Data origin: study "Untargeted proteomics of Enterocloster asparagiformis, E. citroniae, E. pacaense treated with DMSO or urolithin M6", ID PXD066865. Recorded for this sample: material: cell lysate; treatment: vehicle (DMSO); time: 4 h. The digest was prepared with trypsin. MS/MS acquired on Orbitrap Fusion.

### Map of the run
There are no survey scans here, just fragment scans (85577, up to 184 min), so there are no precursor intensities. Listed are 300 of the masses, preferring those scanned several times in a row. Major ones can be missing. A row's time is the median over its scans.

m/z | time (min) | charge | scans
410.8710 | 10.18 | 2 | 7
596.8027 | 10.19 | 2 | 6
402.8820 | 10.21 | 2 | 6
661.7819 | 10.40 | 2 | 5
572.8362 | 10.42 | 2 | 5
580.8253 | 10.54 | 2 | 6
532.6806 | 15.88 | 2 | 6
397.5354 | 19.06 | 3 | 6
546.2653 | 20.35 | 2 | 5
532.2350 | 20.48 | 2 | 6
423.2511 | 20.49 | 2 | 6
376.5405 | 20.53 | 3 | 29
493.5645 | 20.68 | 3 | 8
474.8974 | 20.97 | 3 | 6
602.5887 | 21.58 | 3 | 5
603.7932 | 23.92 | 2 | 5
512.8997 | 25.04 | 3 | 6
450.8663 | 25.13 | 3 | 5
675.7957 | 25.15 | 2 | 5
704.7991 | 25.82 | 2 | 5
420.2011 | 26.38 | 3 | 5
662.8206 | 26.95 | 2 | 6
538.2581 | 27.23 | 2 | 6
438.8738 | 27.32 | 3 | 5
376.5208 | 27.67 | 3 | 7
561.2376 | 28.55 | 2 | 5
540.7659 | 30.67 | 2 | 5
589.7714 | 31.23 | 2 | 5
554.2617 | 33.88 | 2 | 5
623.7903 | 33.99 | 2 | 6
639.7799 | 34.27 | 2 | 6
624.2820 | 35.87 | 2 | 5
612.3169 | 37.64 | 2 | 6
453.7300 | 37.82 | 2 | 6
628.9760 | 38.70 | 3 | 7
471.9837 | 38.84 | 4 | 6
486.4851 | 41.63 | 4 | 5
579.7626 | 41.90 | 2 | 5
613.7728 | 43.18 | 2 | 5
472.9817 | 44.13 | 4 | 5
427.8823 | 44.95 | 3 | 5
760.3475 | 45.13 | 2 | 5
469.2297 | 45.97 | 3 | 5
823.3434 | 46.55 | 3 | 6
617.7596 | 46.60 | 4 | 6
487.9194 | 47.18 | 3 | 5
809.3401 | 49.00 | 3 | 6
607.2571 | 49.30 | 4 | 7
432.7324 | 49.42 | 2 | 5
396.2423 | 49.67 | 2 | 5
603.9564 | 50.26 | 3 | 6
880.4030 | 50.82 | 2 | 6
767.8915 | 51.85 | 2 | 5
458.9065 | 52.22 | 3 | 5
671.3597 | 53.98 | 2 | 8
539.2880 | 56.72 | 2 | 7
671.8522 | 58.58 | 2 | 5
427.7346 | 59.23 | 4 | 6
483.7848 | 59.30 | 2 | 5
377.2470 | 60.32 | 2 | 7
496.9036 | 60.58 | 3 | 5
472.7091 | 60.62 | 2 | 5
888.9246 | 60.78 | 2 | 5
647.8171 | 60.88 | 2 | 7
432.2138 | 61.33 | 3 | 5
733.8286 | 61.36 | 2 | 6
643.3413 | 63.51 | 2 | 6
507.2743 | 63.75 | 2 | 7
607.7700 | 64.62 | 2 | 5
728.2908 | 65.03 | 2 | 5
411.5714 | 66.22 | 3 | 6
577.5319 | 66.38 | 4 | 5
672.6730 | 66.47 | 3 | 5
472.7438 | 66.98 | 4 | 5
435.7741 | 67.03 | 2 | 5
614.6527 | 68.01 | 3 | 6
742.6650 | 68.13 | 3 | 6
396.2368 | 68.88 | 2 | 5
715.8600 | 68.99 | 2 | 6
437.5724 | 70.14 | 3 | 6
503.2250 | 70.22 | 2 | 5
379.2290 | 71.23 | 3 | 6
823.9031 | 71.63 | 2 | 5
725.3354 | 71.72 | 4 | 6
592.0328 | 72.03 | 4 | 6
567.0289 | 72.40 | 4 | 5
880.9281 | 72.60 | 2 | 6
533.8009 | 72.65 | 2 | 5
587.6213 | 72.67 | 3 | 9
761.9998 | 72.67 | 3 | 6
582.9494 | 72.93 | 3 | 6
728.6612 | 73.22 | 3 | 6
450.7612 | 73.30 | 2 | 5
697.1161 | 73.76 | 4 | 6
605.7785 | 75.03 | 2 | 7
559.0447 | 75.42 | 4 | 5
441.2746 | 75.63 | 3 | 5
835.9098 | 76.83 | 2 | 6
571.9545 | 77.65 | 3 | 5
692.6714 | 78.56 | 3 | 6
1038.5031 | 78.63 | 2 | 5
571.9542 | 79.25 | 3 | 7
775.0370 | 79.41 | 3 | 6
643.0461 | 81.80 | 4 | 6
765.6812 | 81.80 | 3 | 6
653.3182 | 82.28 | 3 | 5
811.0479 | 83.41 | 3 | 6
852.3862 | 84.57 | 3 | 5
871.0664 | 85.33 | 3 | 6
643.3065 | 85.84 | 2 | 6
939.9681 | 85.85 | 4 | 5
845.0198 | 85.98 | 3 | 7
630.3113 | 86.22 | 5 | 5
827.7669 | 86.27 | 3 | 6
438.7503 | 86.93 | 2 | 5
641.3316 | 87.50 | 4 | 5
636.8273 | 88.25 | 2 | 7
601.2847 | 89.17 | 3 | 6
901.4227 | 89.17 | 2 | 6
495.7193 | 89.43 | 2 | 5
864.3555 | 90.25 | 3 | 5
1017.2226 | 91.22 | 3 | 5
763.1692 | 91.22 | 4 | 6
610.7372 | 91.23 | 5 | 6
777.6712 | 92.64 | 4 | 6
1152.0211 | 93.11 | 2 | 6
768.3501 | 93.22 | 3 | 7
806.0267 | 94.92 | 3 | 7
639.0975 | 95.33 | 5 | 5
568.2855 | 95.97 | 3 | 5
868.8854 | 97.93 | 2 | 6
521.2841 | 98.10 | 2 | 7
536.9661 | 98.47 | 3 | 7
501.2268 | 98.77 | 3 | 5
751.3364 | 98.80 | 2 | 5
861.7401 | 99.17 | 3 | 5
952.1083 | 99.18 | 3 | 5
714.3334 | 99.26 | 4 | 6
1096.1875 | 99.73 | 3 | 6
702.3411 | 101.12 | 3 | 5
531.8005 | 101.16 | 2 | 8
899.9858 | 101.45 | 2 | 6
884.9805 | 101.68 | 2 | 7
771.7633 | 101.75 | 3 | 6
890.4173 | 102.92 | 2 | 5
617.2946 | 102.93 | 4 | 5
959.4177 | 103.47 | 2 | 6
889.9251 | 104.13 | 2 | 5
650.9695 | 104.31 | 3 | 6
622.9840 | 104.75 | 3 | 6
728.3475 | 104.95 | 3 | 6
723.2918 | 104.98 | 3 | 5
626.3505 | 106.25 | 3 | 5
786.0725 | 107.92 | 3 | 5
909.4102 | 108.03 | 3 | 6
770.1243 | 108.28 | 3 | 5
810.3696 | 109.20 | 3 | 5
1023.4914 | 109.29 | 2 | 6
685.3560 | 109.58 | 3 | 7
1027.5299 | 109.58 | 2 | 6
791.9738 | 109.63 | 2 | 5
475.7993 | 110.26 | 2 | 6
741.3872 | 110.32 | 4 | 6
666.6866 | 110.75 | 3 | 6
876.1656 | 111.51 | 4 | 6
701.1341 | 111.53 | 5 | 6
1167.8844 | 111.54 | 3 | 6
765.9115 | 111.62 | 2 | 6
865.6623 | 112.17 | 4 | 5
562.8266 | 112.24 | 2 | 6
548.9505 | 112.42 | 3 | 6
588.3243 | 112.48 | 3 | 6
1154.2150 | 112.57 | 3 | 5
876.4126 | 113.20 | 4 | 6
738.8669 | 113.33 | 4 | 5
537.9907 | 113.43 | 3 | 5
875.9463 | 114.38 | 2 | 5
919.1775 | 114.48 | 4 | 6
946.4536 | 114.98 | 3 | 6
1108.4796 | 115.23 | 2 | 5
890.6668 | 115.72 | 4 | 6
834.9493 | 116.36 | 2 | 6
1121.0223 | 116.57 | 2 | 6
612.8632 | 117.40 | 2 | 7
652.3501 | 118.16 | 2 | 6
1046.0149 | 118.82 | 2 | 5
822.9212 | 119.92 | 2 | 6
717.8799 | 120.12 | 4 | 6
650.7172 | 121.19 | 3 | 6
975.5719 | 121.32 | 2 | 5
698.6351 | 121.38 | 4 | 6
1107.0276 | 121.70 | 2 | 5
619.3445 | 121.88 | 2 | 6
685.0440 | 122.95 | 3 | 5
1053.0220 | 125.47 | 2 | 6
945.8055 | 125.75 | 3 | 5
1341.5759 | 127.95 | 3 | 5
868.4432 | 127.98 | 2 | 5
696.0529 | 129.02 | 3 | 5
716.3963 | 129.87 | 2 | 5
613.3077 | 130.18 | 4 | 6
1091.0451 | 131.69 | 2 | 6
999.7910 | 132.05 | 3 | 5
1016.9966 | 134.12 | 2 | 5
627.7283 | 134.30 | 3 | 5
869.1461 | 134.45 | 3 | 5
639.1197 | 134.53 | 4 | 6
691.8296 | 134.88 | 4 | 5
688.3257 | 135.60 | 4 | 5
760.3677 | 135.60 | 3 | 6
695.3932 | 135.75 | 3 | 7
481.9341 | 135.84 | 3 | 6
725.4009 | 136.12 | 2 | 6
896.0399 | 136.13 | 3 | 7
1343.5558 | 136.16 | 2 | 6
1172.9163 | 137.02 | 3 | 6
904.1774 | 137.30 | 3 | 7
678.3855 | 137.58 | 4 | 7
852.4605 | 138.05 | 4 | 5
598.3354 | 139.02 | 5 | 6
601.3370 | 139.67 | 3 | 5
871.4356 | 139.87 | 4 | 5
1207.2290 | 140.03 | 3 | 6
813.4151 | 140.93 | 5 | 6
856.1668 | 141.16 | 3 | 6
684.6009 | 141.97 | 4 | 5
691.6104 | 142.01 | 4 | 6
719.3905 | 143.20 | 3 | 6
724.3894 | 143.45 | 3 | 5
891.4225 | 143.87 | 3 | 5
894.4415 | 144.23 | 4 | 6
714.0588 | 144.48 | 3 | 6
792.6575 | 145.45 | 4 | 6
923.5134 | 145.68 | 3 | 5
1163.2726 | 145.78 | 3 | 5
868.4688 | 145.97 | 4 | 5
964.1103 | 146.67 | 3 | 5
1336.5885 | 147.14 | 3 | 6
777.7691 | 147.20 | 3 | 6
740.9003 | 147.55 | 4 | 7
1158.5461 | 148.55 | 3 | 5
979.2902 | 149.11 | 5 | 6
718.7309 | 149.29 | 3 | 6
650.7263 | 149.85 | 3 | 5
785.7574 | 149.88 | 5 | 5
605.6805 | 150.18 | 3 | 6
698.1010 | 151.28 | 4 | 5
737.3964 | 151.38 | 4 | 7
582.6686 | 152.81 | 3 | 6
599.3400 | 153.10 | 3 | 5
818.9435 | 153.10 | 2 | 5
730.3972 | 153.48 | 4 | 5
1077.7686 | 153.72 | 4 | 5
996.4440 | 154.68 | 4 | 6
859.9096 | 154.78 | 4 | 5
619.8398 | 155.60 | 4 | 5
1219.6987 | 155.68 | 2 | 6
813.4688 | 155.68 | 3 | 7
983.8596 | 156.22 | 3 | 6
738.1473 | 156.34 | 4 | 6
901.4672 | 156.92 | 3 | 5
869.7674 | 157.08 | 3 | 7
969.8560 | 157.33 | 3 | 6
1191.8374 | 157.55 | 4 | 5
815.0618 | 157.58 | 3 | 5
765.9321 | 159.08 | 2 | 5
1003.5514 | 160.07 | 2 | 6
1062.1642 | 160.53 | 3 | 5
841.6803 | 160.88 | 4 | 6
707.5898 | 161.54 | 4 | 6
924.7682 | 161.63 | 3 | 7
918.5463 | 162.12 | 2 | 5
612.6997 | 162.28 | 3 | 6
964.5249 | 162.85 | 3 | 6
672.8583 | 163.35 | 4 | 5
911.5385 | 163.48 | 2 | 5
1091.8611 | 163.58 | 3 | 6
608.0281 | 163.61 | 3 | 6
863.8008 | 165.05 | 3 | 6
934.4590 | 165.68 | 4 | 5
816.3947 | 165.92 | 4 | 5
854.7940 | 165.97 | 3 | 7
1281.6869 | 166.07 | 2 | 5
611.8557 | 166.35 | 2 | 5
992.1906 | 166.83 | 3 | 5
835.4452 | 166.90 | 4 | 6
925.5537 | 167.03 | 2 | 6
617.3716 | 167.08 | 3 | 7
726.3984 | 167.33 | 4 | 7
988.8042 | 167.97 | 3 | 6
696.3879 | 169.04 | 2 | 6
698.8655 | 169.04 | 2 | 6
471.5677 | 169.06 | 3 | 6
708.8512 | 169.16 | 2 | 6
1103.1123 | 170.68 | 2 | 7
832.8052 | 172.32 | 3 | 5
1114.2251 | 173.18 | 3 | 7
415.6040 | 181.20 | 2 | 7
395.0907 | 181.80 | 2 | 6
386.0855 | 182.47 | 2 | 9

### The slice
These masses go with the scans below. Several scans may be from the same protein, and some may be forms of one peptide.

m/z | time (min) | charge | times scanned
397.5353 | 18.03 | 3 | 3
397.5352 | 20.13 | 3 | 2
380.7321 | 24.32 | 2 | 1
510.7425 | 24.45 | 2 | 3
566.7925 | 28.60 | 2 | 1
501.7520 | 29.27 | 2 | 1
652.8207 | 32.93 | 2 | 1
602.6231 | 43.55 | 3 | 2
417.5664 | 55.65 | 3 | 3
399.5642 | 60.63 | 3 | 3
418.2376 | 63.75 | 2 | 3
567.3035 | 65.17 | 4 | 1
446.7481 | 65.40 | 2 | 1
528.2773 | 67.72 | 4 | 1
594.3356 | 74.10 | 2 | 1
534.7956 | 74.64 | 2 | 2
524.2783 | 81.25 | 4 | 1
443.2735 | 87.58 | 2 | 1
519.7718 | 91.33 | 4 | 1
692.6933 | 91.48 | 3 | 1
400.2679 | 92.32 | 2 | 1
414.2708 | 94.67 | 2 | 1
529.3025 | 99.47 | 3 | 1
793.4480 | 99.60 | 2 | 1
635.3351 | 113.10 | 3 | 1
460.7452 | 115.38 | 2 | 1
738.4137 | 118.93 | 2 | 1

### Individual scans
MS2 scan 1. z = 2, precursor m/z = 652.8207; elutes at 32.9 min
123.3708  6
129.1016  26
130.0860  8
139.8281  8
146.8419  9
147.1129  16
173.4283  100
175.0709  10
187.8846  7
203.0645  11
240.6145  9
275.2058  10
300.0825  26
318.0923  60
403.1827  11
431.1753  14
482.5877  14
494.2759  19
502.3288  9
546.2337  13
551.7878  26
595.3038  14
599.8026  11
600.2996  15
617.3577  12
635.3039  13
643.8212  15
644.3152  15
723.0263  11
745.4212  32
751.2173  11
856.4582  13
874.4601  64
Hits:
1. DSDIEQDQVKK: 99%
From: DNA alkylation repair enzyme (CLOSTASPAR_02364, C0CZD7, [Clostridium] asparagiforme)
Peaks accounted for:
| m/z | ion |
|---|---|
| 129.1016 | y1-H2O |
| 130.0860 | y1-NH3 |
| 147.1129 | y1 |
| 175.0709 | a2 |
| 203.0645 | b2 |
| 275.2058 | y2 |
| 300.0825 | b3-H2O |
| 318.0923 | b3 |
| 403.1827 | a4 |
| 431.1753 | b4 |
| 494.2759 | y8++ |
| 502.3288 | y4 |
| 551.7878 | y9++ |
| 595.3038 | y10++ |
| 617.3577 | y5 |
| 745.4212 | y6 |
| 856.4582 | y7-H2O |
| 874.4601 | y7 |

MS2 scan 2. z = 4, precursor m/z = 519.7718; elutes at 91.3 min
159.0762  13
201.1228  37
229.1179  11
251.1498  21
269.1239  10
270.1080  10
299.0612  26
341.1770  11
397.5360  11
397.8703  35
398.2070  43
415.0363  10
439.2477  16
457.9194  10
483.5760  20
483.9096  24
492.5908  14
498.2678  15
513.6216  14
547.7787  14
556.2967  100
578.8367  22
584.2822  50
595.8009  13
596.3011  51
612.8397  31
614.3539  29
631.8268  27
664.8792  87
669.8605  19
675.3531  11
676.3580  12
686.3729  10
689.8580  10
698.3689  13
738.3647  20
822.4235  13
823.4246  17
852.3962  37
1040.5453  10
Hits:
1. IHFGEPGNLAYLRPNYSK: 75%
2. LHFGEPGNLAYLRPNYSK: 15%
The I/L forms fit the peaks equally well.
From: Ferredoxin (WMQ36_29490, A0ABV1DHF8, Enterocloster hominis)
Peaks accounted for, assuming the first:
| m/z | ion |
|---|---|
| 251.1498 | b2 |
| 269.1239 | internal PGN |
| 439.2477 | y7++ |
| 498.2678 | y13+++ |
| 547.7787 | y9-NH3++ |
| 556.2967 | y9++ |
| 584.2822 | b5 |
| 612.8397 | y10++ |
| 669.8605 | y11++ |
| 689.8580 | y12-NH3++ |
| 698.3689 | y12++ |
| 852.3962 | b8 |
| 1040.5453 | y8 |

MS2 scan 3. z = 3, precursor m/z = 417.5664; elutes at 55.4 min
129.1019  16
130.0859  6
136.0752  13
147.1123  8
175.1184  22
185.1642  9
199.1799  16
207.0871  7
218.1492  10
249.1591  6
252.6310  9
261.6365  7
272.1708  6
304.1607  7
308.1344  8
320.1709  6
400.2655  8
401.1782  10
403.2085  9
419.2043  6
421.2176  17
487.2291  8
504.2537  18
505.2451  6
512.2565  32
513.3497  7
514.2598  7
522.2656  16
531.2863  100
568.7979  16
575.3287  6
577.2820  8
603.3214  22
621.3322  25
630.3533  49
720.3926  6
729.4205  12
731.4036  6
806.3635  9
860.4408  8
Hits:
1. FVGGGLVTVM[+15.9949]VR: 90%
From: Ethanolamine utilization microcompartment protein EutM (eutM, A0ABV1DDV8, Enterocloster hominis)
Peaks accounted for:
| m/z | ion |
|---|---|
| 175.1184 | y1 |
| 304.1607 | b3 |
| 403.2085 | y3-H2O |
| 421.2176 | y3 |
| 531.2863 | b6 |
| 603.3214 | y5-H2O |
| 621.3322 | y5 |
| 630.3533 | b7 |
| 720.3926 | y6 |
| 731.4036 | b8 |

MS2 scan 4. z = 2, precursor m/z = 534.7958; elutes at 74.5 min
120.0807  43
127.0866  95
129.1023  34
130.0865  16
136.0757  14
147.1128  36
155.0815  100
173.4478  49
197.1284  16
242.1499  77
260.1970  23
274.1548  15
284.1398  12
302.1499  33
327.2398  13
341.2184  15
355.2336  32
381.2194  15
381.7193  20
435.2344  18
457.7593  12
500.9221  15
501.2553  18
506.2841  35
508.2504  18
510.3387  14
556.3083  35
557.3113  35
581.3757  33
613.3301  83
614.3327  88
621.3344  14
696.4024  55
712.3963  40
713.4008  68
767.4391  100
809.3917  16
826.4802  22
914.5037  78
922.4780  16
Hits:
1. GPFADAHLLK: 99%
From: Small ribosomal subunit protein uS19 (rpsS, A0A3E2V8J6, Enterocloster citroniae)
Peaks accounted for:
| m/z | ion |
|---|---|
| 120.0807 | imm. F |
| 127.0866 | a2 |
| 129.1023 | y1-H2O |
| 130.0865 | y1-NH3 |
| 147.1128 | y1 |
| 155.0815 | b2 |
| 260.1970 | y2 |
| 274.1548 | a3 |
| 284.1398 | b3-H2O |
| 302.1499 | b3 |
| 457.7593 | y8++ |
| 506.2841 | y9++ |
| 510.3387 | y4 |
| 581.3757 | y5 |
| 696.4024 | y6 |
| 767.4391 | y7 |
| 809.3917 | b8 |
| 914.5037 | y8 |
| 922.4780 | b9 |

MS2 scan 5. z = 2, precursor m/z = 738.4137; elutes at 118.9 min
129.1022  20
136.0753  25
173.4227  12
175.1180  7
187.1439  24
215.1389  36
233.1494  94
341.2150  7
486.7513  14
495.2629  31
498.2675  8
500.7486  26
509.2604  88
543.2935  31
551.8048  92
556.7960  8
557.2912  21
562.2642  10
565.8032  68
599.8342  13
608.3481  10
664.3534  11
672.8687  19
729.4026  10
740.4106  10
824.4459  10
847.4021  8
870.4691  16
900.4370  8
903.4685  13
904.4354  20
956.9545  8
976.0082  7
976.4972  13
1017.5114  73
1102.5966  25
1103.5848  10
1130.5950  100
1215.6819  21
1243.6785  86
Hits:
1. LGLGNREYNLITI: 99%
From: a variant or close relative of Ferredoxin (WMQ36_29490, A0ABV1DHF8, Enterocloster hominis)
Peaks accounted for:
| m/z | ion |
|---|---|
| 136.0753 | imm. Y |
| 215.1389 | y2-H2O |
| 233.1494 | y2 |
| 341.2150 | b4 |
| 500.7486 | b9-NH3++ |
| 509.2604 | b9++ |
| 556.7960 | b10-H2O++ |
| 557.2912 | b10-NH3++ |
| 565.8032 | b10++ |
| 664.3534 | b12-NH3++ |
| 672.8687 | b12++ |
| 729.4026 | p-H2O++ |
| 740.4106 | b7 |
| 903.4685 | b8 |
| 1017.5114 | b9 |
| 1102.5966 | a10 |
| 1130.5950 | b10 |
| 1215.6819 | a11 |
| 1243.6785 | b11 |

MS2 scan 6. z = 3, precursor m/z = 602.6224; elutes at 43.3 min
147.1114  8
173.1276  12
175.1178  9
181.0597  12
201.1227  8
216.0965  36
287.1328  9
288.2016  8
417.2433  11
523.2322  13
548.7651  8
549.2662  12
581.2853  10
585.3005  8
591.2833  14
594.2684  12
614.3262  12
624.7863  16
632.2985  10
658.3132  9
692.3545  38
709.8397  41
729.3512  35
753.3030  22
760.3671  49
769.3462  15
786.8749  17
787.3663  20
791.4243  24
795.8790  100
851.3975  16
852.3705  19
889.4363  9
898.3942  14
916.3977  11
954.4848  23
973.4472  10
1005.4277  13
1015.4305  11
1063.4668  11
Hits:
1. SQATGLTEEEKEEQAR: 90%
From: UPF0291 protein ABID13_001571 (ABID13_001571, A0A3E2VFI6, Enterocloster citroniae)
Peaks accounted for:
| m/z | ion |
|---|---|
| 175.1178 | y1 |
| 216.0965 | b2 |
| 287.1328 | b3 |
| 624.7863 | y10++ |
| 632.2985 | y5 |
| 709.8397 | y12++ |
| 760.3671 | y13++ |
| 786.8749 | y14-H2O++ |
| 787.3663 | y14-NH3++ |
| 795.8790 | y14++ |
| 851.3975 | y15-NH3++ |
| 889.4363 | y7 |

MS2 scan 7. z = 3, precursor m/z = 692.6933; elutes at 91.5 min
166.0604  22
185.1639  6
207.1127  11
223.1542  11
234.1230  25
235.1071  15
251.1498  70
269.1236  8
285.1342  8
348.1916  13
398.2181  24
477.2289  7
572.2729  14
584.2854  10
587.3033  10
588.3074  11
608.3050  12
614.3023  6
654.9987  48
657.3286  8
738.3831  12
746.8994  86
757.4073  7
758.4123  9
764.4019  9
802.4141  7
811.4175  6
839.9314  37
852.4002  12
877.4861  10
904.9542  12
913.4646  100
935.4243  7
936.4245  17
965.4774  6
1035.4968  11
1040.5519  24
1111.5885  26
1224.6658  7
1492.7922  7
Hits:
1. IHFGEPGNLAYLRPNYSK: 80%
2. LHFGEPGNLAYLRPNYSK: 20%
The I/L forms fit the peaks equally well.
From: Ferredoxin (WMQ36_29490, A0ABV1DHF8, Enterocloster hominis)
Peaks accounted for, assuming the first:
| m/z | ion |
|---|---|
| 207.1127 | internal AY-CO |
| 223.1542 | a2 |
| 235.1071 | internal AY |
| 251.1498 | b2 |
| 269.1236 | internal PGN |
| 285.1342 | internal HF |
| 348.1916 | internal LAY |
| 398.2181 | b3 |
| 584.2854 | b5 |
| 608.3050 | y5 |
| 654.9987 | y17+++ |
| 738.3831 | y13-NH3++ |
| 746.8994 | y13++ |
| 764.4019 | y6 |
| 802.4141 | y14-H2O++ |
| 811.4175 | y14++ |
| 839.9314 | y15++ |
| 852.4002 | b8 |
| 877.4861 | y7 |
| 904.9542 | y16-NH3++ |
| 913.4646 | y16++ |
| 965.4774 | b9 |
| 1040.5519 | y8 |
| 1111.5885 | y9 |
| 1224.6658 | y10 |
| 1492.7922 | y13 |

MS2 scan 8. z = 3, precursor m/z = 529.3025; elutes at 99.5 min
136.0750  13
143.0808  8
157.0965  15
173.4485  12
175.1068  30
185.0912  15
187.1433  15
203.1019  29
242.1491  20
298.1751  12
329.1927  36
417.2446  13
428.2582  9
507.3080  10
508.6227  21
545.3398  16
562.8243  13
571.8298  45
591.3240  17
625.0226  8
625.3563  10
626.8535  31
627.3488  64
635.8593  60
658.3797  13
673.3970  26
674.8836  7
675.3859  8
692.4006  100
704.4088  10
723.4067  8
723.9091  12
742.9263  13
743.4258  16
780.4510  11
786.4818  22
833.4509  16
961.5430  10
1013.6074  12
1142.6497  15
Hits:
1. TTLQENLLQKLER: 99%
From: Ferredoxin (WMQ36_29490, A0ABV1DHF8, Enterocloster hominis)
Peaks accounted for:
| m/z | ion |
|---|---|
| 175.1068 | a2 |
| 185.0912 | b2-H2O |
| 203.1019 | b2 |
| 242.1491 | internal LQ |
| 298.1751 | b3-H2O |
| 417.2446 | y3 |
| 507.3080 | y8++ |
| 545.3398 | y4 |
| 562.8243 | y9-H2O++ |
| 571.8298 | y9++ |
| 626.8535 | y10-H2O++ |
| 627.3488 | y10-NH3++ |
| 635.8593 | y10++ |
| 673.3970 | y5 |
| 692.4006 | y11++ |
| 742.9263 | y12++ |
| 743.4258 | y12++ isotope |
| 786.4818 | y6 |
| 1013.6074 | y8 |
| 1142.6497 | y9 |

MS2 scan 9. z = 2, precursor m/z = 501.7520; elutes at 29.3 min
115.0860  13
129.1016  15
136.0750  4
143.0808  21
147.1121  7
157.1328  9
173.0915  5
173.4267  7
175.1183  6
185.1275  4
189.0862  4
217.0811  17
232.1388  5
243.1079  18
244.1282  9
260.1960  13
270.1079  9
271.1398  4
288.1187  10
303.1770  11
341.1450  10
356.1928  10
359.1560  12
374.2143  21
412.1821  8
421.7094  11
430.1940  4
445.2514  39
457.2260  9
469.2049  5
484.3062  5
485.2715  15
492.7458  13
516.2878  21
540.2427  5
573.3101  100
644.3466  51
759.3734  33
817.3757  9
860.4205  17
Hits:
1. AATDAGAAAAGR: 99%
From: a variant or close relative of Ethanolamine utilization microcompartment protein EutM (eutM, A0ABV1DDV8, Enterocloster hominis)
Peaks accounted for:
| m/z | ion |
|---|---|
| 115.0860 | a2 |
| 143.0808 | b2 |
| 173.0915 | internal AT |
| 175.1183 | y1 |
| 189.0862 | internal TD-CO |
| 217.0811 | internal TD |
| 232.1388 | y2 |
| 244.1282 | b3 |
| 270.1079 | internal ATD-H2O |
| 271.1398 | internal AGAA |
| 288.1187 | internal ATD |
| 303.1770 | y3 |
| 341.1450 | b4-H2O |
| 359.1560 | b4 |
| 374.2143 | y4 |
| 412.1821 | b5-H2O |
| 421.7094 | y10-H2O++ |
| 430.1940 | b5 |
| 445.2514 | y5 |
| 457.2260 | y11-H2O++ |
| 469.2049 | b6-H2O |
| 492.7458 | p-H2O++ |
| 516.2878 | y6 |
| 540.2427 | b7-H2O |
| 573.3101 | y7 |
| 644.3466 | y8 |
| 759.3734 | y9 |
| 860.4205 | y10 |

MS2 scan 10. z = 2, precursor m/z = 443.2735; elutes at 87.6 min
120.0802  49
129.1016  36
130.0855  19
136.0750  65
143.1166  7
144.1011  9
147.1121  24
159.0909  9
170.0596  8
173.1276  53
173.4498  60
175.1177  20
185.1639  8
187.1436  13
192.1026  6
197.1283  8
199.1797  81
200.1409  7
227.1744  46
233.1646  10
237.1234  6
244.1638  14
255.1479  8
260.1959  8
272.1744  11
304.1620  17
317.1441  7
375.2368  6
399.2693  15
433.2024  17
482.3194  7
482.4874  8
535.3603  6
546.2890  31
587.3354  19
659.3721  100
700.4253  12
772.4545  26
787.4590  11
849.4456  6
Hits:
1. ILLLEER: 98%
From: Restriction endonuclease type IV Mrr domain-containing protein (CLOSTASPAR_01730, C0CXK6, [Clostridium] asparagiforme)
Peaks accounted for:
| m/z | ion |
|---|---|
| 175.1177 | y1 |
| 199.1797 | a2 |
| 227.1744 | b2 |
| 304.1620 | y2 |
| 433.2024 | y3 |
| 546.2890 | y4 |
| 659.3721 | y5 |
| 772.4545 | y6 |

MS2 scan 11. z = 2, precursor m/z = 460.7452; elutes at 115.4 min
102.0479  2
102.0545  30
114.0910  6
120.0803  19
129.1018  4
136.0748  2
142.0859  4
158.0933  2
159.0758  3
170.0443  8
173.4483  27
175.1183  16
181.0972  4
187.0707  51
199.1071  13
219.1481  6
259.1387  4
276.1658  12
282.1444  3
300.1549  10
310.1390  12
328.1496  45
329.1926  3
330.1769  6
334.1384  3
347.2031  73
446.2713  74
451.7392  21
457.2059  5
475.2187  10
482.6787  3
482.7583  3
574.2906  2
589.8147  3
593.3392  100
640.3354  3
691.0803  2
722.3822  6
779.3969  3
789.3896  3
Hits:
1. [+27.9949]-LGEFVATR: 90%
From: Small ribosomal subunit protein uS19 (rpsS, A0A3E2V8J6, Enterocloster citroniae)
Peaks accounted for:
| m/z | ion |
|---|---|
| 102.0545 | imm. E |
| 114.0910 | a1 |
| 120.0803 | imm. F |
| 142.0859 | b1 |
| 158.0933 | y1-NH3 |
| 159.0758 | internal GE-CO |
| 175.1183 | y1 |
| 181.0972 | b2-H2O |
| 187.0707 | internal GE |
| 199.1071 | b2 |
| 259.1387 | y2-NH3 |
| 276.1658 | y2 |
| 300.1549 | a3 |
| 310.1390 | b3-H2O |
| 328.1496 | b3 |
| 329.1926 | y3-H2O |
| 330.1769 | y3-NH3 |
| 334.1384 | internal GEF |
| 347.2031 | y3 |
| 446.2713 | y4 |
| 451.7392 | p-H2O++ |
| 457.2059 | b4-H2O |
| 475.2187 | b4 |
| 574.2906 | b5 |
| 593.3392 | y5 |
| 722.3822 | y6 |
| 779.3969 | y7 |

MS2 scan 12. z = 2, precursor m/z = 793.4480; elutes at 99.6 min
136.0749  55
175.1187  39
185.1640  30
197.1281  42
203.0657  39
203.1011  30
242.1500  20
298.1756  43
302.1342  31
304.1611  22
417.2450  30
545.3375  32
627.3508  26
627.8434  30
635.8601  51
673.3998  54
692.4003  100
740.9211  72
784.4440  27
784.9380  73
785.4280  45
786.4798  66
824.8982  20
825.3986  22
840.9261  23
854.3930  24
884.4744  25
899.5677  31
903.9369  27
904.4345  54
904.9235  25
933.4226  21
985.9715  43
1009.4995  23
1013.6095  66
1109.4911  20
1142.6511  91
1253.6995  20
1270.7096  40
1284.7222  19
The same neutral mass as scan 8, at another charge and at about the same time. The peaks in common include scan 8's y3, y4, y5, y6, y8, y9, y10++ and y11++.
Hits:
1. TTLQENLLQKLER: 99%
From: Ferredoxin (WMQ36_29490, A0ABV1DHF8, Enterocloster hominis)
Peaks accounted for:
| m/z | ion |
|---|---|
| 175.1187 | y1 |
| 203.1011 | b2 |
| 242.1500 | internal LQ |
| 298.1756 | b3-H2O |
| 304.1611 | y2 |
| 417.2450 | y3 |
| 545.3375 | y4 |
| 627.3508 | y10-NH3++ |
| 635.8601 | y10++ |
| 673.3998 | y5 |
| 692.4003 | y11++ |
| 784.4440 | p-H2O++ |
| 784.9380 | p-NH3++ |
| 786.4798 | y6 |
| 899.5677 | y7 |
| 1013.6095 | y8 |
| 1142.6511 | y9 |
| 1270.7096 | y10 |

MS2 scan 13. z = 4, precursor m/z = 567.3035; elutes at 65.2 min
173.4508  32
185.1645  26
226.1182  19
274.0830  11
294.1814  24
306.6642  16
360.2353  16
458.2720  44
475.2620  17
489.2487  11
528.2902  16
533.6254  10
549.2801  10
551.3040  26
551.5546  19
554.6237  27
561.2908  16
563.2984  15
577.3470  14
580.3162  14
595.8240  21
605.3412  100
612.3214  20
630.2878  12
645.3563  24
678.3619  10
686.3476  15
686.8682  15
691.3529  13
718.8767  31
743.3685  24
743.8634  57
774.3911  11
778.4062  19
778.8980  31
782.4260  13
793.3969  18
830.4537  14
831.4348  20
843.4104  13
Hits:
1. RSTIFPQM[+15.9949]VGHTIAVHDGRK: 99%
From: Small ribosomal subunit protein uS19 (rpsS, A0A3E2V8J6, Enterocloster citroniae)
Peaks accounted for:
| m/z | ion |
|---|---|
| 226.1182 | internal PQ |
| 306.6642 | y5++ |
| 360.2353 | y3 |
| 458.2720 | b4 |
| 475.2620 | y4 |
| 489.2487 | b8++ |
| 551.3040 | p-CH4SO++++ |
| 551.5546 | p-CH4SO++++ isotope |
| 554.6237 | y15+++ |
| 577.3470 | a5 |
| 595.8240 | y11++ |
| 605.3412 | b5 |
| 612.3214 | y5 |
| 645.3563 | y12++ |
| 686.3476 | b12++ |
| 718.8767 | y13++ |
| 774.3911 | y14-NH3++ |
| 778.4062 | b14++ |
| 782.4260 | y7 |
| 830.4537 | b7 |
| 831.4348 | y15++ |

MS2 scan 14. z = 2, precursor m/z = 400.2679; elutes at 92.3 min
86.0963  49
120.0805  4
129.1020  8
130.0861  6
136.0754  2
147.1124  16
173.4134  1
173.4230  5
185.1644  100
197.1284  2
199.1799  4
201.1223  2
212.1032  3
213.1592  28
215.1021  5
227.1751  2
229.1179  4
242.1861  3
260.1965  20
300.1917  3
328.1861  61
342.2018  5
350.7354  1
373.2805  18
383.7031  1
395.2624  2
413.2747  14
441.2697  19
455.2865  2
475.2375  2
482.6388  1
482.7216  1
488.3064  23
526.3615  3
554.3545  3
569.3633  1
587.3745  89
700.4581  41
Hits:
1. VLVDLIK: 99%
From: Ferredoxin (WMQ36_29490, A0ABV1DHF8, Enterocloster hominis)
Peaks accounted for:
| m/z | ion |
|---|---|
| 86.0963 | imm. L/I |
| 129.1020 | y1-H2O |
| 130.0861 | y1-NH3 |
| 147.1124 | y1 |
| 185.1644 | a2 |
| 199.1799 | internal LI-CO |
| 201.1223 | internal DL-CO |
| 213.1592 | b2 |
| 215.1021 | internal VD |
| 227.1751 | internal LI |
| 229.1179 | internal DL |
| 242.1861 | y2-H2O |
| 260.1965 | y2 |
| 328.1861 | internal LVD |
| 342.2018 | internal DLI |
| 350.7354 | y6++ |
| 373.2805 | y3 |
| 441.2697 | internal LVDL |
| 488.3064 | y4 |
| 569.3633 | y5-H2O |
| 587.3745 | y5 |
| 700.4581 | y6 |

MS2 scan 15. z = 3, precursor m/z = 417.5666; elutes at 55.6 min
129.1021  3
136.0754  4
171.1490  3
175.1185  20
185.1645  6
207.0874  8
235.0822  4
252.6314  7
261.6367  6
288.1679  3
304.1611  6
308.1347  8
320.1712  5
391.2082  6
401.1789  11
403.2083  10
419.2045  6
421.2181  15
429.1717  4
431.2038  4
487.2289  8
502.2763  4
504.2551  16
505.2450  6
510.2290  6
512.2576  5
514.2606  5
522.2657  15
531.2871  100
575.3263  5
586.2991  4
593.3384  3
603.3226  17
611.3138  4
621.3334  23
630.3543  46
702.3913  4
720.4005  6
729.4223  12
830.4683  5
Hits:
1. FVGGGLVVTM[+15.9949]VR: 30%
2. FVGGGLVTVM[+15.9949]VR: 25%
3. something unlisted: 45%
These differ by one swap of neighbours.
Peaks accounted for, assuming the first:
| m/z | ion |
|---|---|
| 175.1185 | y1 |
| 252.6314 | y4-H2O++ |
| 261.6367 | y4++ |
| 304.1611 | b3 |
| 403.2083 | y3-H2O |
| 421.2181 | y3 |
| 504.2551 | y4-H2O |
| 522.2657 | y4 |
| 531.2871 | b6 |
| 603.3226 | y5-H2O |
| 621.3334 | y5 |
| 630.3543 | b7 |
| 702.3913 | y6-H2O |
| 720.4005 | y6 |
| 729.4223 | b8 |
| 830.4683 | b9 |

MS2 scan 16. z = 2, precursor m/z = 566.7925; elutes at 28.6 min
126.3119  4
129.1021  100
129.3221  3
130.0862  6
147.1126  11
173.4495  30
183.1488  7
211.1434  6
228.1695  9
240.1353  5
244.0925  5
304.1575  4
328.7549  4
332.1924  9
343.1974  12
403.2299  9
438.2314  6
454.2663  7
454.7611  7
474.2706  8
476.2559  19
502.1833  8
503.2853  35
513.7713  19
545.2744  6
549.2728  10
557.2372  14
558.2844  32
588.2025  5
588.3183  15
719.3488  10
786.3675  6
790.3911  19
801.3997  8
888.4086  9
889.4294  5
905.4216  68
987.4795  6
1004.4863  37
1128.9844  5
Hits:
1. KVDAMNAAGQK: 99%
From: Small ribosomal subunit protein uS19 (rpsS, A0A3E2V8J6, Enterocloster citroniae)
Peaks accounted for:
| m/z | ion |
|---|---|
| 129.1021 | y1-H2O |
| 130.0862 | y1-NH3 |
| 147.1126 | y1 |
| 211.1434 | b2-NH3 |
| 228.1695 | b2 |
| 332.1924 | y3 |
| 343.1974 | b3 |
| 403.2299 | y4 |
| 474.2706 | y5 |
| 545.2744 | b5 |
| 558.2844 | p-NH3++ |
| 588.3183 | y6 |
| 719.3488 | y7 |
| 790.3911 | y8 |
| 801.3997 | b8 |
| 905.4216 | y9 |
| 1004.4863 | y10 |

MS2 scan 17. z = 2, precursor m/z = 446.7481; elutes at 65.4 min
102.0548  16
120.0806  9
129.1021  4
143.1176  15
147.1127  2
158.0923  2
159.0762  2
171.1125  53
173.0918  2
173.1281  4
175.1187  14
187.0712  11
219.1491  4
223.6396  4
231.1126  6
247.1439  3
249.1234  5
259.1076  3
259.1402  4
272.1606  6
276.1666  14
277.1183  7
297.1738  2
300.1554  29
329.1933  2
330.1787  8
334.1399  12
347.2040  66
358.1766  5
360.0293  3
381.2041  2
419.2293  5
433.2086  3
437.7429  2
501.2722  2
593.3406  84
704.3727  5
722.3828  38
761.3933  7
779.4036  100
Compared with scan 11, this peptide measures about 27.99 Da lighter. The peaks in common include that scan's y1, y2, y3, y5, y6 and y7. Moved by the same mass: that scan's b2 to 171.1125, b3 to 300.1554.
Hits:
1. LGEFVATR: 99%
From: Small ribosomal subunit protein uS19 (rpsS, A0A3E2V8J6, Enterocloster citroniae)
Peaks accounted for:
| m/z | ion |
|---|---|
| 102.0548 | imm. E |
| 120.0806 | imm. F |
| 143.1176 | a2 |
| 158.0923 | y1-NH3 |
| 159.0762 | internal GE-CO |
| 171.1125 | b2 |
| 173.0918 | internal AT |
| 175.1187 | y1 |
| 187.0712 | internal GE |
| 219.1491 | internal FV-CO |
| 223.6396 | y4++ |
| 247.1439 | internal FV |
| 249.1234 | internal EF-CO |
| 259.1076 | internal EF-H2O |
| 259.1402 | y2-NH3 |
| 272.1606 | a3 |
| 276.1666 | y2 |
| 277.1183 | internal EF |
| 297.1738 | y5++ |
| 300.1554 | b3 |
| 329.1933 | y3-H2O |
| 330.1787 | y3-NH3 |
| 334.1399 | internal GEF |
| 347.2040 | y3 |
| 381.2041 | y7-H2O++ |
| 419.2293 | internal FVAT |
| 433.2086 | internal GEFV |
| 437.7429 | p-H2O++ |
| 593.3406 | y5 |
| 704.3727 | y6-H2O |
| 722.3828 | y6 |
| 761.3933 | y7-H2O |
| 779.4036 | y7 |

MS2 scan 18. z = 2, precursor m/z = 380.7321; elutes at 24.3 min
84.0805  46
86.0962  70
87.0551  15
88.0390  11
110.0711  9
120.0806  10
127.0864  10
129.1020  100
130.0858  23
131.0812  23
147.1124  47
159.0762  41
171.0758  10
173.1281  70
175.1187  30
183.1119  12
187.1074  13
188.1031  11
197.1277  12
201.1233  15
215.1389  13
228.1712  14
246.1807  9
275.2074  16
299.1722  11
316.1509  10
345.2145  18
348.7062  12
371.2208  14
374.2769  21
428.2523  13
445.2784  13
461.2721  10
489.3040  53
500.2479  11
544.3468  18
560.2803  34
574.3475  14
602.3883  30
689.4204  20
Hits:
1. ASIDVKK: 98%
From: Ferredoxin (WMQ36_29490, A0ABV1DHF8, Enterocloster hominis)
Peaks accounted for:
| m/z | ion |
|---|---|
| 84.0805 | imm. K-NH3 |
| 86.0962 | imm. L/I |
| 88.0390 | imm. D |
| 129.1020 | y1-H2O |
| 130.0858 | y1-NH3 |
| 131.0812 | a2 |
| 147.1124 | y1 |
| 159.0762 | b2 |
| 275.2074 | y2 |
| 316.1509 | internal SID |
| 345.2145 | y6++ |
| 374.2769 | y3 |
| 489.3040 | y4 |
| 602.3883 | y5 |
| 689.4204 | y6 |

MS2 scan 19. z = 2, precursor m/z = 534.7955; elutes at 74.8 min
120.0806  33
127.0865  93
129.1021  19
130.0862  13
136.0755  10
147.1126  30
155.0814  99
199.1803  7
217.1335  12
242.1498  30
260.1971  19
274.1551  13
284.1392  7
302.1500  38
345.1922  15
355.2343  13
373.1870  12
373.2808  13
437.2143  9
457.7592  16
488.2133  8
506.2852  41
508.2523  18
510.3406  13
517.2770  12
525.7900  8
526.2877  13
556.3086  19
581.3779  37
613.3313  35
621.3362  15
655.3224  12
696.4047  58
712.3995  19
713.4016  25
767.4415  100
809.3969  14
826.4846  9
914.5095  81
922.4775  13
Same precursor as scan 4 and at about the same time. The peaks in common include scan 4's y2, y4, y5, y6, y7, y8, y8++ and y9++.
Hits:
1. GPFADAHLLK: 99%
From: Small ribosomal subunit protein uS19 (rpsS, A0A3E2V8J6, Enterocloster citroniae)
Peaks accounted for:
| m/z | ion |
|---|---|
| 120.0806 | imm. F |
| 127.0865 | a2 |
| 129.1021 | y1-H2O |
| 130.0862 | y1-NH3 |
| 147.1126 | y1 |
| 155.0814 | b2 |
| 260.1971 | y2 |
| 274.1551 | a3 |
| 284.1392 | b3-H2O |
| 302.1500 | b3 |
| 345.1922 | a4 |
| 373.1870 | b4 |
| 373.2808 | y3 |
| 437.2143 | internal DAHL |
| 457.7592 | y8++ |
| 488.2133 | b5 |
| 506.2852 | y9++ |
| 510.3406 | y4 |
| 525.7900 | p-H2O++ |
| 526.2877 | p-NH3++ |
| 581.3779 | y5 |
| 696.4047 | y6 |
| 767.4415 | y7 |
| 809.3969 | b8 |
| 914.5095 | y8 |
| 922.4775 | b9 |

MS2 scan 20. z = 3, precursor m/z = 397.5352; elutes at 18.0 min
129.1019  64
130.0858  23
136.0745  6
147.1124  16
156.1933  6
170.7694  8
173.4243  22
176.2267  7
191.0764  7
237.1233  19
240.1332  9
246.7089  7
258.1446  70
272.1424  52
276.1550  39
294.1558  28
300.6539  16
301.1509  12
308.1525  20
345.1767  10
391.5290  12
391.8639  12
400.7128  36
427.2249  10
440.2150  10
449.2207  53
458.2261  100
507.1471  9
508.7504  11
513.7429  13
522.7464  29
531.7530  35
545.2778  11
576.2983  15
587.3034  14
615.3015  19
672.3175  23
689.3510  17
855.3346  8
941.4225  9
Hits:
1. TYRGHGKDEK: 99%
From: Small ribosomal subunit protein uS19 (rpsS, A0A3E2V8J6, Enterocloster citroniae)
Peaks accounted for:
| m/z | ion |
|---|---|
| 129.1019 | y1-H2O |
| 130.0858 | y1-NH3 |
| 136.0745 | imm. Y |
| 147.1124 | y1 |
| 237.1233 | a2 |
| 258.1446 | y2-H2O |
| 276.1550 | y2 |
| 301.1509 | internal GKD |
| 308.1525 | b5++ |
| 391.5290 | p-H2O+++ |
| 391.8639 | p-NH3+++ |
| 400.7128 | b7++ |
| 449.2207 | b8-H2O++ |
| 458.2261 | b8++ |
| 513.7429 | b9-H2O++ |
| 522.7464 | b9++ |
| 545.2778 | y9++ |
| 576.2983 | y5 |
| 587.3034 | a5 |
| 615.3015 | b5 |
| 672.3175 | b6 |

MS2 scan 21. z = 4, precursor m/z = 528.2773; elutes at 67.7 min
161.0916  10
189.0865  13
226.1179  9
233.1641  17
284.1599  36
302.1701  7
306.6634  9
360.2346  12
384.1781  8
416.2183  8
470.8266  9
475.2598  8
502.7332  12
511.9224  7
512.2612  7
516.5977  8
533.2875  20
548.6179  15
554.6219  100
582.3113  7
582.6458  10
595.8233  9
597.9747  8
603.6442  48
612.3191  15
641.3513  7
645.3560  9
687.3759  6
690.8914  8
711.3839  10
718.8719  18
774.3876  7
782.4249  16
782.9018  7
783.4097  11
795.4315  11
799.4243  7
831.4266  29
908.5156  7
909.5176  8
Compared with scan 13, this peptide measures about 156.10 Da lighter. The peaks in common include scan 13's y5, y5++, y7, y11++, y12++, y13++, y15++ and y15+++. Shifted by that mass: that scan's b4 to 302.1701 (b3 here).
Hits:
1. STIFPQM[+15.9949]VGHTIAVHDGRK: 99%
From: Small ribosomal subunit protein uS19 (rpsS, A0A3E2V8J6, Enterocloster citroniae)
Peaks accounted for:
| m/z | ion |
|---|---|
| 161.0916 | a2 |
| 189.0865 | b2 |
| 226.1179 | internal PQ |
| 284.1599 | b3-H2O |
| 302.1701 | b3 |
| 306.6634 | y5++ |
| 360.2346 | y3 |
| 475.2598 | y4 |
| 554.6219 | y15+++ |
| 595.8233 | y11++ |
| 603.6442 | y16+++ |
| 612.3191 | y5 |
| 645.3560 | y12++ |
| 711.3839 | y6 |
| 718.8719 | y13++ |
| 774.3876 | y14-NH3++ |
| 782.4249 | y7 |
| 782.9018 | y14++ |
| 783.4097 | y14++ isotope |
| 799.4243 | y15-CH4SO++ |
| 831.4266 | y15++ |

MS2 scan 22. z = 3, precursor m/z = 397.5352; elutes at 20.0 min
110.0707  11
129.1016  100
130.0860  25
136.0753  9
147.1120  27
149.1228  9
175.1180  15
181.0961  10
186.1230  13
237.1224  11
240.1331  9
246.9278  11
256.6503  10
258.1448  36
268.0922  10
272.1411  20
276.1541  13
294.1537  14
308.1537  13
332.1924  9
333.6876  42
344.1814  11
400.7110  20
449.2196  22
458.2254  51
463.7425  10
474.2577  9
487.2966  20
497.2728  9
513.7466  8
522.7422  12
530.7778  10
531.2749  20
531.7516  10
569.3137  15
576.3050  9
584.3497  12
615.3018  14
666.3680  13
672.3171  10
The same precursor as scan 20, but 2 min later. Recurring here: scan 20's b5++, b6, b7++, b8++, b9++, y1, y2 and y5.
Hits:
1. TYRGHGKDEK: 99%
From: Small ribosomal subunit protein uS19 (rpsS, A0A3E2V8J6, Enterocloster citroniae)
Peaks accounted for:
| m/z | ion |
|---|---|
| 110.0707 | imm. H |
| 129.1016 | y1-H2O |
| 130.0860 | y1-NH3 |
| 136.0753 | imm. Y |
| 147.1120 | y1 |
| 186.1230 | internal GK |
| 237.1224 | a2 |
| 258.1448 | y2-H2O |
| 276.1541 | y2 |
| 308.1537 | b5++ |
| 400.7110 | b7++ |
| 449.2196 | b8-H2O++ |
| 458.2254 | b8++ |
| 463.7425 | y8++ |
| 513.7466 | b9-H2O++ |
| 522.7422 | b9++ |
| 576.3050 | y5 |
| 615.3018 | b5 |
| 672.3171 | b6 |

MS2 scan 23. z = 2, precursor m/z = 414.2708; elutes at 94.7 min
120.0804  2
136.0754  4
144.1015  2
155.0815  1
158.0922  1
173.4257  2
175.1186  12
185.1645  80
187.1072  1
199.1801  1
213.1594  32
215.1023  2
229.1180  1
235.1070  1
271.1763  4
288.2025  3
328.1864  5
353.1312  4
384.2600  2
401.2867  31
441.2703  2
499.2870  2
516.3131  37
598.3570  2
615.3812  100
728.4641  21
Hits:
1. VLVDLIR: 99%
From: a variant or close relative of Ferredoxin (WMQ36_29490, A0ABV1DHF8, Enterocloster hominis)
Peaks accounted for:
| m/z | ion |
|---|---|
| 158.0922 | y1-NH3 |
| 175.1186 | y1 |
| 185.1645 | a2 |
| 187.1072 | internal VD-CO |
| 213.1594 | b2 |
| 215.1023 | internal VD |
| 229.1180 | internal DL |
| 271.1763 | y2-NH3 |
| 288.2025 | y2 |
| 328.1864 | internal LVD |
| 384.2600 | y3-NH3 |
| 401.2867 | y3 |
| 441.2703 | internal LVDL |
| 499.2870 | y4-NH3 |
| 516.3131 | y4 |
| 598.3570 | y5-NH3 |
| 615.3812 | y5 |
| 728.4641 | y6 |

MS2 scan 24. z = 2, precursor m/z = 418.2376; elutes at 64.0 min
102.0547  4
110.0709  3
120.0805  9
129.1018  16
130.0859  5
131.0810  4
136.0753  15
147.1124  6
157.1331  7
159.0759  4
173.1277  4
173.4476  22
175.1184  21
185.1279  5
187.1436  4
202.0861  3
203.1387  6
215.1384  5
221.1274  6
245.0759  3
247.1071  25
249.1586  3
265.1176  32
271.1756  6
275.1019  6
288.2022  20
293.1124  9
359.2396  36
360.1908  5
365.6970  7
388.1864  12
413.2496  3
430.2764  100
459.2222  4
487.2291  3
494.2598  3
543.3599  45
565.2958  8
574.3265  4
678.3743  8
Hits:
1. EYIAAIR: 99%
From: UPF0291 protein ABID13_001571 (ABID13_001571, A0A3E2VFI6, Enterocloster citroniae)
Peaks accounted for:
| m/z | ion |
|---|---|
| 102.0547 | a1 |
| 136.0753 | imm. Y |
| 157.1331 | internal IA-CO |
| 175.1184 | y1 |
| 185.1279 | internal IA |
| 265.1176 | a2 |
| 271.1756 | y2-NH3 |
| 275.1019 | b2-H2O |
| 288.2022 | y2 |
| 293.1124 | b2 |
| 359.2396 | y3 |
| 388.1864 | b3-H2O |
| 413.2496 | y4-NH3 |
| 430.2764 | y4 |
| 459.2222 | b4-H2O |
| 543.3599 | y5 |

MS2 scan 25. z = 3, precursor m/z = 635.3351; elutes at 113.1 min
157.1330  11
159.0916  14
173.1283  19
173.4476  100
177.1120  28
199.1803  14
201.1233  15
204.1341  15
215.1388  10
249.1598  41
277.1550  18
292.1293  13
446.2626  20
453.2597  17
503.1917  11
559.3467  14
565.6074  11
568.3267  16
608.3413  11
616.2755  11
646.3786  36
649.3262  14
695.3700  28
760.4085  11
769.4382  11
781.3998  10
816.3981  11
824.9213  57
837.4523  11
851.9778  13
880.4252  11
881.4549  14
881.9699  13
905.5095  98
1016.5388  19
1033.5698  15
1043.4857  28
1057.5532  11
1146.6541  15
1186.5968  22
Hits:
1. AAISNDWLQPLSGEFKK: 99%
From: Uracil-DNA glycosylase (ung, A0ABV1DCE7, Enterocloster hominis)
Peaks accounted for:
| m/z | ion |
|---|---|
| 159.0916 | imm. W |
| 453.2597 | y8++ |
| 503.1917 | internal SNDW |
| 608.3413 | y5 |
| 695.3700 | y6 |
| 781.3998 | y13++ |
| 824.9213 | y14++ |
| 881.4549 | y15++ |
| 905.5095 | y8 |
| 1016.5388 | y9-NH3 |
| 1033.5698 | y9 |
| 1146.6541 | y10 |

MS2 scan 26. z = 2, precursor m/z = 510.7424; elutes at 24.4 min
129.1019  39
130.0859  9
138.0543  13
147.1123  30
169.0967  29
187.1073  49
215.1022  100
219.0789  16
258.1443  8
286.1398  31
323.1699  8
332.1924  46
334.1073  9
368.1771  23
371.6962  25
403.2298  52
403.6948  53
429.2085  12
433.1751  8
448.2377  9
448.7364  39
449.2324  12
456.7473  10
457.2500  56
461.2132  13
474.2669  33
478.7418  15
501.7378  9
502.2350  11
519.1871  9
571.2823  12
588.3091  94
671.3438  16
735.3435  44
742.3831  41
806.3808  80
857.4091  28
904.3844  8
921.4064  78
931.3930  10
Against scan 16, the neutral mass is about 112.10 Da lighter. Recurring here: scan 16's y1, y3, y4, y5 and y6. Shifted by that mass: that scan's b5 to 433.1751 (b4 here).
Hits:
1. VDAM[+15.9949]NAAGQK: 99%
From: Small ribosomal subunit protein uS19 (rpsS, A0A3E2V8J6, Enterocloster citroniae)
Peaks accounted for:
| m/z | ion |
|---|---|
| 129.1019 | y1-H2O |
| 130.0859 | y1-NH3 |
| 147.1123 | y1 |
| 187.1073 | a2 |
| 215.1022 | b2 |
| 219.0789 | internal AM[+15.9949] |
| 258.1443 | a3 |
| 286.1398 | b3 |
| 332.1924 | y3 |
| 334.1073 | internal DAM[+15.9949] |
| 368.1771 | y7++ |
| 371.6962 | y8-CH4SO++ |
| 403.2298 | y4 |
| 403.6948 | y8++ |
| 429.2085 | y9-CH4SO++ |
| 433.1751 | b4 |
| 461.2132 | y9++ |
| 474.2669 | y5 |
| 478.7418 | p-CH4SO++ |
| 501.7378 | p-H2O++ |
| 571.2823 | y6-NH3 |
| 588.3091 | y6 |
| 671.3438 | y7-CH4SO |
| 735.3435 | y7 |
| 742.3831 | y8-CH4SO |
| 806.3808 | y8 |
| 857.4091 | y9-CH4SO |
| 904.3844 | y9-NH3 |
| 921.4064 | y9 |

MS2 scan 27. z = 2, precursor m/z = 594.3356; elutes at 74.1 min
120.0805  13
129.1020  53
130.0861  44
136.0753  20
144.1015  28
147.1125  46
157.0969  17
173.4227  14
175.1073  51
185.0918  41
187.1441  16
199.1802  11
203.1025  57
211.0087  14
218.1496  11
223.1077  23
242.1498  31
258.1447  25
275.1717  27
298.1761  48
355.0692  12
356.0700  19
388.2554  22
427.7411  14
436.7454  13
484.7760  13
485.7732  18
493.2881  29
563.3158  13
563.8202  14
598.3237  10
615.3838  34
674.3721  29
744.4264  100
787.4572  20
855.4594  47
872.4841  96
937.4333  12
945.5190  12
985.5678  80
Compared with scan 12, the neutral mass is about 398.22 Da lighter. Shared peaks include that scan's b2. Moved by the same mass: that scan's y4 to 147.1125 (y1 here), y5 to 275.1717 (y2 here), y6 to 388.2554 (y3 here), y8 to 615.3838 (y5 here), y9 to 744.4264 (y6 here).
Hits:
1. TTLQENLLQK: 99%
From: Ferredoxin (WMQ36_29490, A0ABV1DHF8, Enterocloster hominis)
Peaks accounted for:
| m/z | ion |
|---|---|
| 129.1020 | y1-H2O |
| 130.0861 | y1-NH3 |
| 147.1125 | y1 |
| 175.1073 | a2 |
| 185.0918 | b2-H2O |
| 203.1025 | b2 |
| 242.1498 | internal LQ |
| 258.1447 | y2-NH3 |
| 275.1717 | y2 |
| 298.1761 | b3-H2O |
| 388.2554 | y3 |
| 427.7411 | y7-H2O++ |
| 436.7454 | y7++ |
| 484.7760 | y8-NH3++ |
| 493.2881 | y8++ |
| 615.3838 | y5 |
| 744.4264 | y6 |
| 855.4594 | y7-NH3 |
| 872.4841 | y7 |
| 985.5678 | y8 |

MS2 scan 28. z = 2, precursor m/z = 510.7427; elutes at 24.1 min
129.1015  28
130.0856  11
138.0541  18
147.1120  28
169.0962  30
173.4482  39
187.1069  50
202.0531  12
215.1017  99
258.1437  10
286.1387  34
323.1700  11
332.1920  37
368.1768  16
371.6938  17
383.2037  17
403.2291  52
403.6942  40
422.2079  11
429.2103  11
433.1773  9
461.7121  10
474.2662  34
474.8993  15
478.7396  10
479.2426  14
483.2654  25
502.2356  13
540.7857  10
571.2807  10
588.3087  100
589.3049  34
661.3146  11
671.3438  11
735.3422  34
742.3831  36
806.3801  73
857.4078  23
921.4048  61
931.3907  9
The same precursor as scan 26 and at about the same time. The peaks in common include scan 26's y4, y5, y6, y7, y7++, y8, y8++ and y9.
Hits:
1. VDAM[+15.9949]NAAGQK: 99%
From: Small ribosomal subunit protein uS19 (rpsS, A0A3E2V8J6, Enterocloster citroniae)
Peaks accounted for:
| m/z | ion |
|---|---|
| 129.1015 | y1-H2O |
| 130.0856 | y1-NH3 |
| 147.1120 | y1 |
| 187.1069 | a2 |
| 215.1017 | b2 |
| 258.1437 | a3 |
| 286.1387 | b3 |
| 332.1920 | y3 |
| 368.1768 | y7++ |
| 371.6938 | y8-CH4SO++ |
| 403.2291 | y4 |
| 403.6942 | y8++ |
| 433.1773 | b4 |
| 474.2662 | y5 |
| 478.7396 | p-CH4SO++ |
| 571.2807 | y6-NH3 |
| 588.3087 | y6 |
| 671.3438 | y7-CH4SO |
| 735.3422 | y7 |
| 742.3831 | y8-CH4SO |
| 806.3801 | y8 |
| 857.4078 | y9-CH4SO |
| 921.4048 | y9 |

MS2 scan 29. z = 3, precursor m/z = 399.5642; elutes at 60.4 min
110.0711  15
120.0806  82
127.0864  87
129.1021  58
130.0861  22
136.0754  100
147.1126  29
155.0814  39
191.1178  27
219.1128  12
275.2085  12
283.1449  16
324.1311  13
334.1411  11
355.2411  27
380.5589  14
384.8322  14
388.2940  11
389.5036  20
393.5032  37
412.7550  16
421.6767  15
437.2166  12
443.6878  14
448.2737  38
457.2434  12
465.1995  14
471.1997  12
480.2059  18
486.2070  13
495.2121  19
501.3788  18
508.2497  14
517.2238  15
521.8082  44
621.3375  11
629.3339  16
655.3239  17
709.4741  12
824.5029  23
Against scan 4, the neutral mass is about 128.09 Da heavier. The peaks in common include that scan's b2 and y1. Moved by the same mass, divided by the ion's charge: scan 4's y2 to 388.2940 (y3 here), y5 to 709.4741 (y6 here), y6 to 824.5029 (y7 here), y8++ to 521.8082 (y9++ here).
Hits:
1. GPFADAHLLKK: 99%
From: Small ribosomal subunit protein uS19 (rpsS, A0A3E2V8J6, Enterocloster citroniae)
Peaks accounted for:
| m/z | ion |
|---|---|
| 110.0711 | imm. H |
| 120.0806 | imm. F |
| 127.0864 | a2 |
| 129.1021 | y1-H2O |
| 130.0861 | y1-NH3 |
| 147.1126 | y1 |
| 155.0814 | b2 |
| 191.1178 | internal FA-CO |
| 219.1128 | internal FA |
| 275.2085 | y2 |
| 324.1311 | internal DAH |
| 334.1411 | internal FAD |
| 355.2411 | y6++ |
| 380.5589 | y10+++ |
| 388.2940 | y3 |
| 412.7550 | y7++ |
| 437.2166 | internal DAHL |
| 448.2737 | y8++ |
| 501.3788 | y4 |
| 521.8082 | y9++ |
| 709.4741 | y6 |
| 824.5029 | y7 |

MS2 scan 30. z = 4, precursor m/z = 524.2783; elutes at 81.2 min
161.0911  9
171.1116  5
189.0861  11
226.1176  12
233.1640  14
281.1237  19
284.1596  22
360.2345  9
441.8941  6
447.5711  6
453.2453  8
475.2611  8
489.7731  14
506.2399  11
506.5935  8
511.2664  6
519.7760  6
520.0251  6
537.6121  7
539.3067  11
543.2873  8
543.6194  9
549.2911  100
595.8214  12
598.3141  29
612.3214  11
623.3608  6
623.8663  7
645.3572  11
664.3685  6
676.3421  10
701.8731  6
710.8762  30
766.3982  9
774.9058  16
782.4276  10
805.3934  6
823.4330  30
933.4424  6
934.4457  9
Relative to scan 21, this peptide measures about 16.00 Da lighter. Recurring here: scan 21's b2, y3, y4, y5, y7, y11++ and y12++. Moved by the same mass, divided by the ion's charge: that scan's y13++ to 710.8762, y14++ to 774.9058, y15++ to 823.4330, y15+++ to 549.2911, y16+++ to 598.3141.
Hits:
1. STIFPQMVGHTIAVHDGRK: 99%
From: Small ribosomal subunit protein uS19 (rpsS, A0A3E2V8J6, Enterocloster citroniae)
Peaks accounted for:
| m/z | ion |
|---|---|
| 161.0911 | a2 |
| 171.1116 | internal AV |
| 189.0861 | b2 |
| 226.1176 | internal PQ |
| 284.1596 | b3-H2O |
| 360.2345 | y3 |
| 475.2611 | y4 |
| 489.7731 | y9-H2O++ |
| 519.7760 | p-H2O++++ |
| 520.0251 | p-NH3++++ |
| 549.2911 | y15+++ |
| 595.8214 | y11++ |
| 598.3141 | y16+++ |
| 612.3214 | y5 |
| 645.3572 | y12++ |
| 701.8731 | y13-H2O++ |
| 710.8762 | y13++ |
| 766.3982 | y14-NH3++ |
| 774.9058 | y14++ |
| 782.4276 | y7 |
| 805.3934 | b7 |
| 823.4330 | y15++ |

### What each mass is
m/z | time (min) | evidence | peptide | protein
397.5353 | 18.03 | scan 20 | TYRGHGKDEK | rpsS
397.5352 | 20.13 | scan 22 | TYRGHGKDEK | rpsS
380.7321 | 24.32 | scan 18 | ASIDVKK | Ferredoxin (A0ABV1DHF8)
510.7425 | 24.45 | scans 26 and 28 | VDAM[+15.9949]NAAGQK | rpsS
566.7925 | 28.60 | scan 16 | KVDAMNAAGQK | rpsS
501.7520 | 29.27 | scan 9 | AATDAGAAAAGR | a variant or close relative of eutM
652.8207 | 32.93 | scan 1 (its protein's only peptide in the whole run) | DSDIEQDQVKK | DNA alkylation repair enzyme (C0CZD7) (rests on one peptide)
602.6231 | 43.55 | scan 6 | SQATGLTEEEKEEQAR | UPF0291 protein ABID13_001571 (A0A3E2VFI6)
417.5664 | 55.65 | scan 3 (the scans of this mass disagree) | FVGGGLVTVM[+15.9949]VR | eutM
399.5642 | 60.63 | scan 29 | GPFADAHLLKK | rpsS
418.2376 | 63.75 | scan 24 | EYIAAIR | UPF0291 protein ABID13_001571 (A0A3E2VFI6)
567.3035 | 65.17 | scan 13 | RSTIFPQM[+15.9949]VGHTIAVHDGRK | rpsS
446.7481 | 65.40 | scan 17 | LGEFVATR | rpsS
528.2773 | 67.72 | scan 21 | STIFPQM[+15.9949]VGHTIAVHDGRK | rpsS
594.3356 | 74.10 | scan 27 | TTLQENLLQK | Ferredoxin (A0ABV1DHF8)
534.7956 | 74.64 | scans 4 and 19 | GPFADAHLLK | rpsS
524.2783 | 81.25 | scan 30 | STIFPQMVGHTIAVHDGRK | rpsS
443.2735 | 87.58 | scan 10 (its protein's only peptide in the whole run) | ILLLEER | Restriction endonuclease type IV Mrr domain-containing protein (C0CXK6) (rests on one peptide)
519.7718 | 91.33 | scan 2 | IHFGEPGNLAYLRPNYSK (I or L uncertain) | Ferredoxin (A0ABV1DHF8)
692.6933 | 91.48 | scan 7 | IHFGEPGNLAYLRPNYSK (I or L uncertain) | Ferredoxin (A0ABV1DHF8)
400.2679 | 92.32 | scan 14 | VLVDLIK | Ferredoxin (A0ABV1DHF8)
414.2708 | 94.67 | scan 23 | VLVDLIR | a variant or close relative of Ferredoxin (A0ABV1DHF8)
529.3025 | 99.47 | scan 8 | TTLQENLLQKLER | Ferredoxin (A0ABV1DHF8)
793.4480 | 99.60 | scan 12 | TTLQENLLQKLER | Ferredoxin (A0ABV1DHF8)
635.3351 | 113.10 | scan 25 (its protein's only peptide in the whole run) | AAISNDWLQPLSGEFKK | ung (rests on one peptide)
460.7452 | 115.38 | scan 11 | [+27.9949]-LGEFVATR | rpsS
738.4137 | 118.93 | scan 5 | LGLGNREYNLITI | a variant or close relative of Ferredoxin (A0ABV1DHF8)

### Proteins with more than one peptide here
- Scans 2, 5, 7, 8, 12, 14, 18, 23 and 27: 7 peptides of Ferredoxin (WMQ36_29490, A0ABV1DHF8, Enterocloster hominis) or of its close relatives.
- Scans 3 and 9: 2 peptides of Ethanolamine utilization microcompartment protein EutM (eutM, A0ABV1DDV8, Enterocloster hominis) or of its close relatives.
- Scans 4, 11, 13, 16, 17, 19, 20, 21, 22, 26, 28, 29 and 30: 8 peptides of Small ribosomal subunit protein uS19 (rpsS, A0A3E2V8J6, Enterocloster citroniae). These scans cover residues 8-28, 37-56 and 71-88 of its 94 residues.
- Scans 6 and 24: 2 peptides of UPF0291 protein ABID13_001571 (ABID13_001571, A0A3E2VFI6, Enterocloster citroniae). These scans cover residues 16-31 and 35-41 of its 73 residues.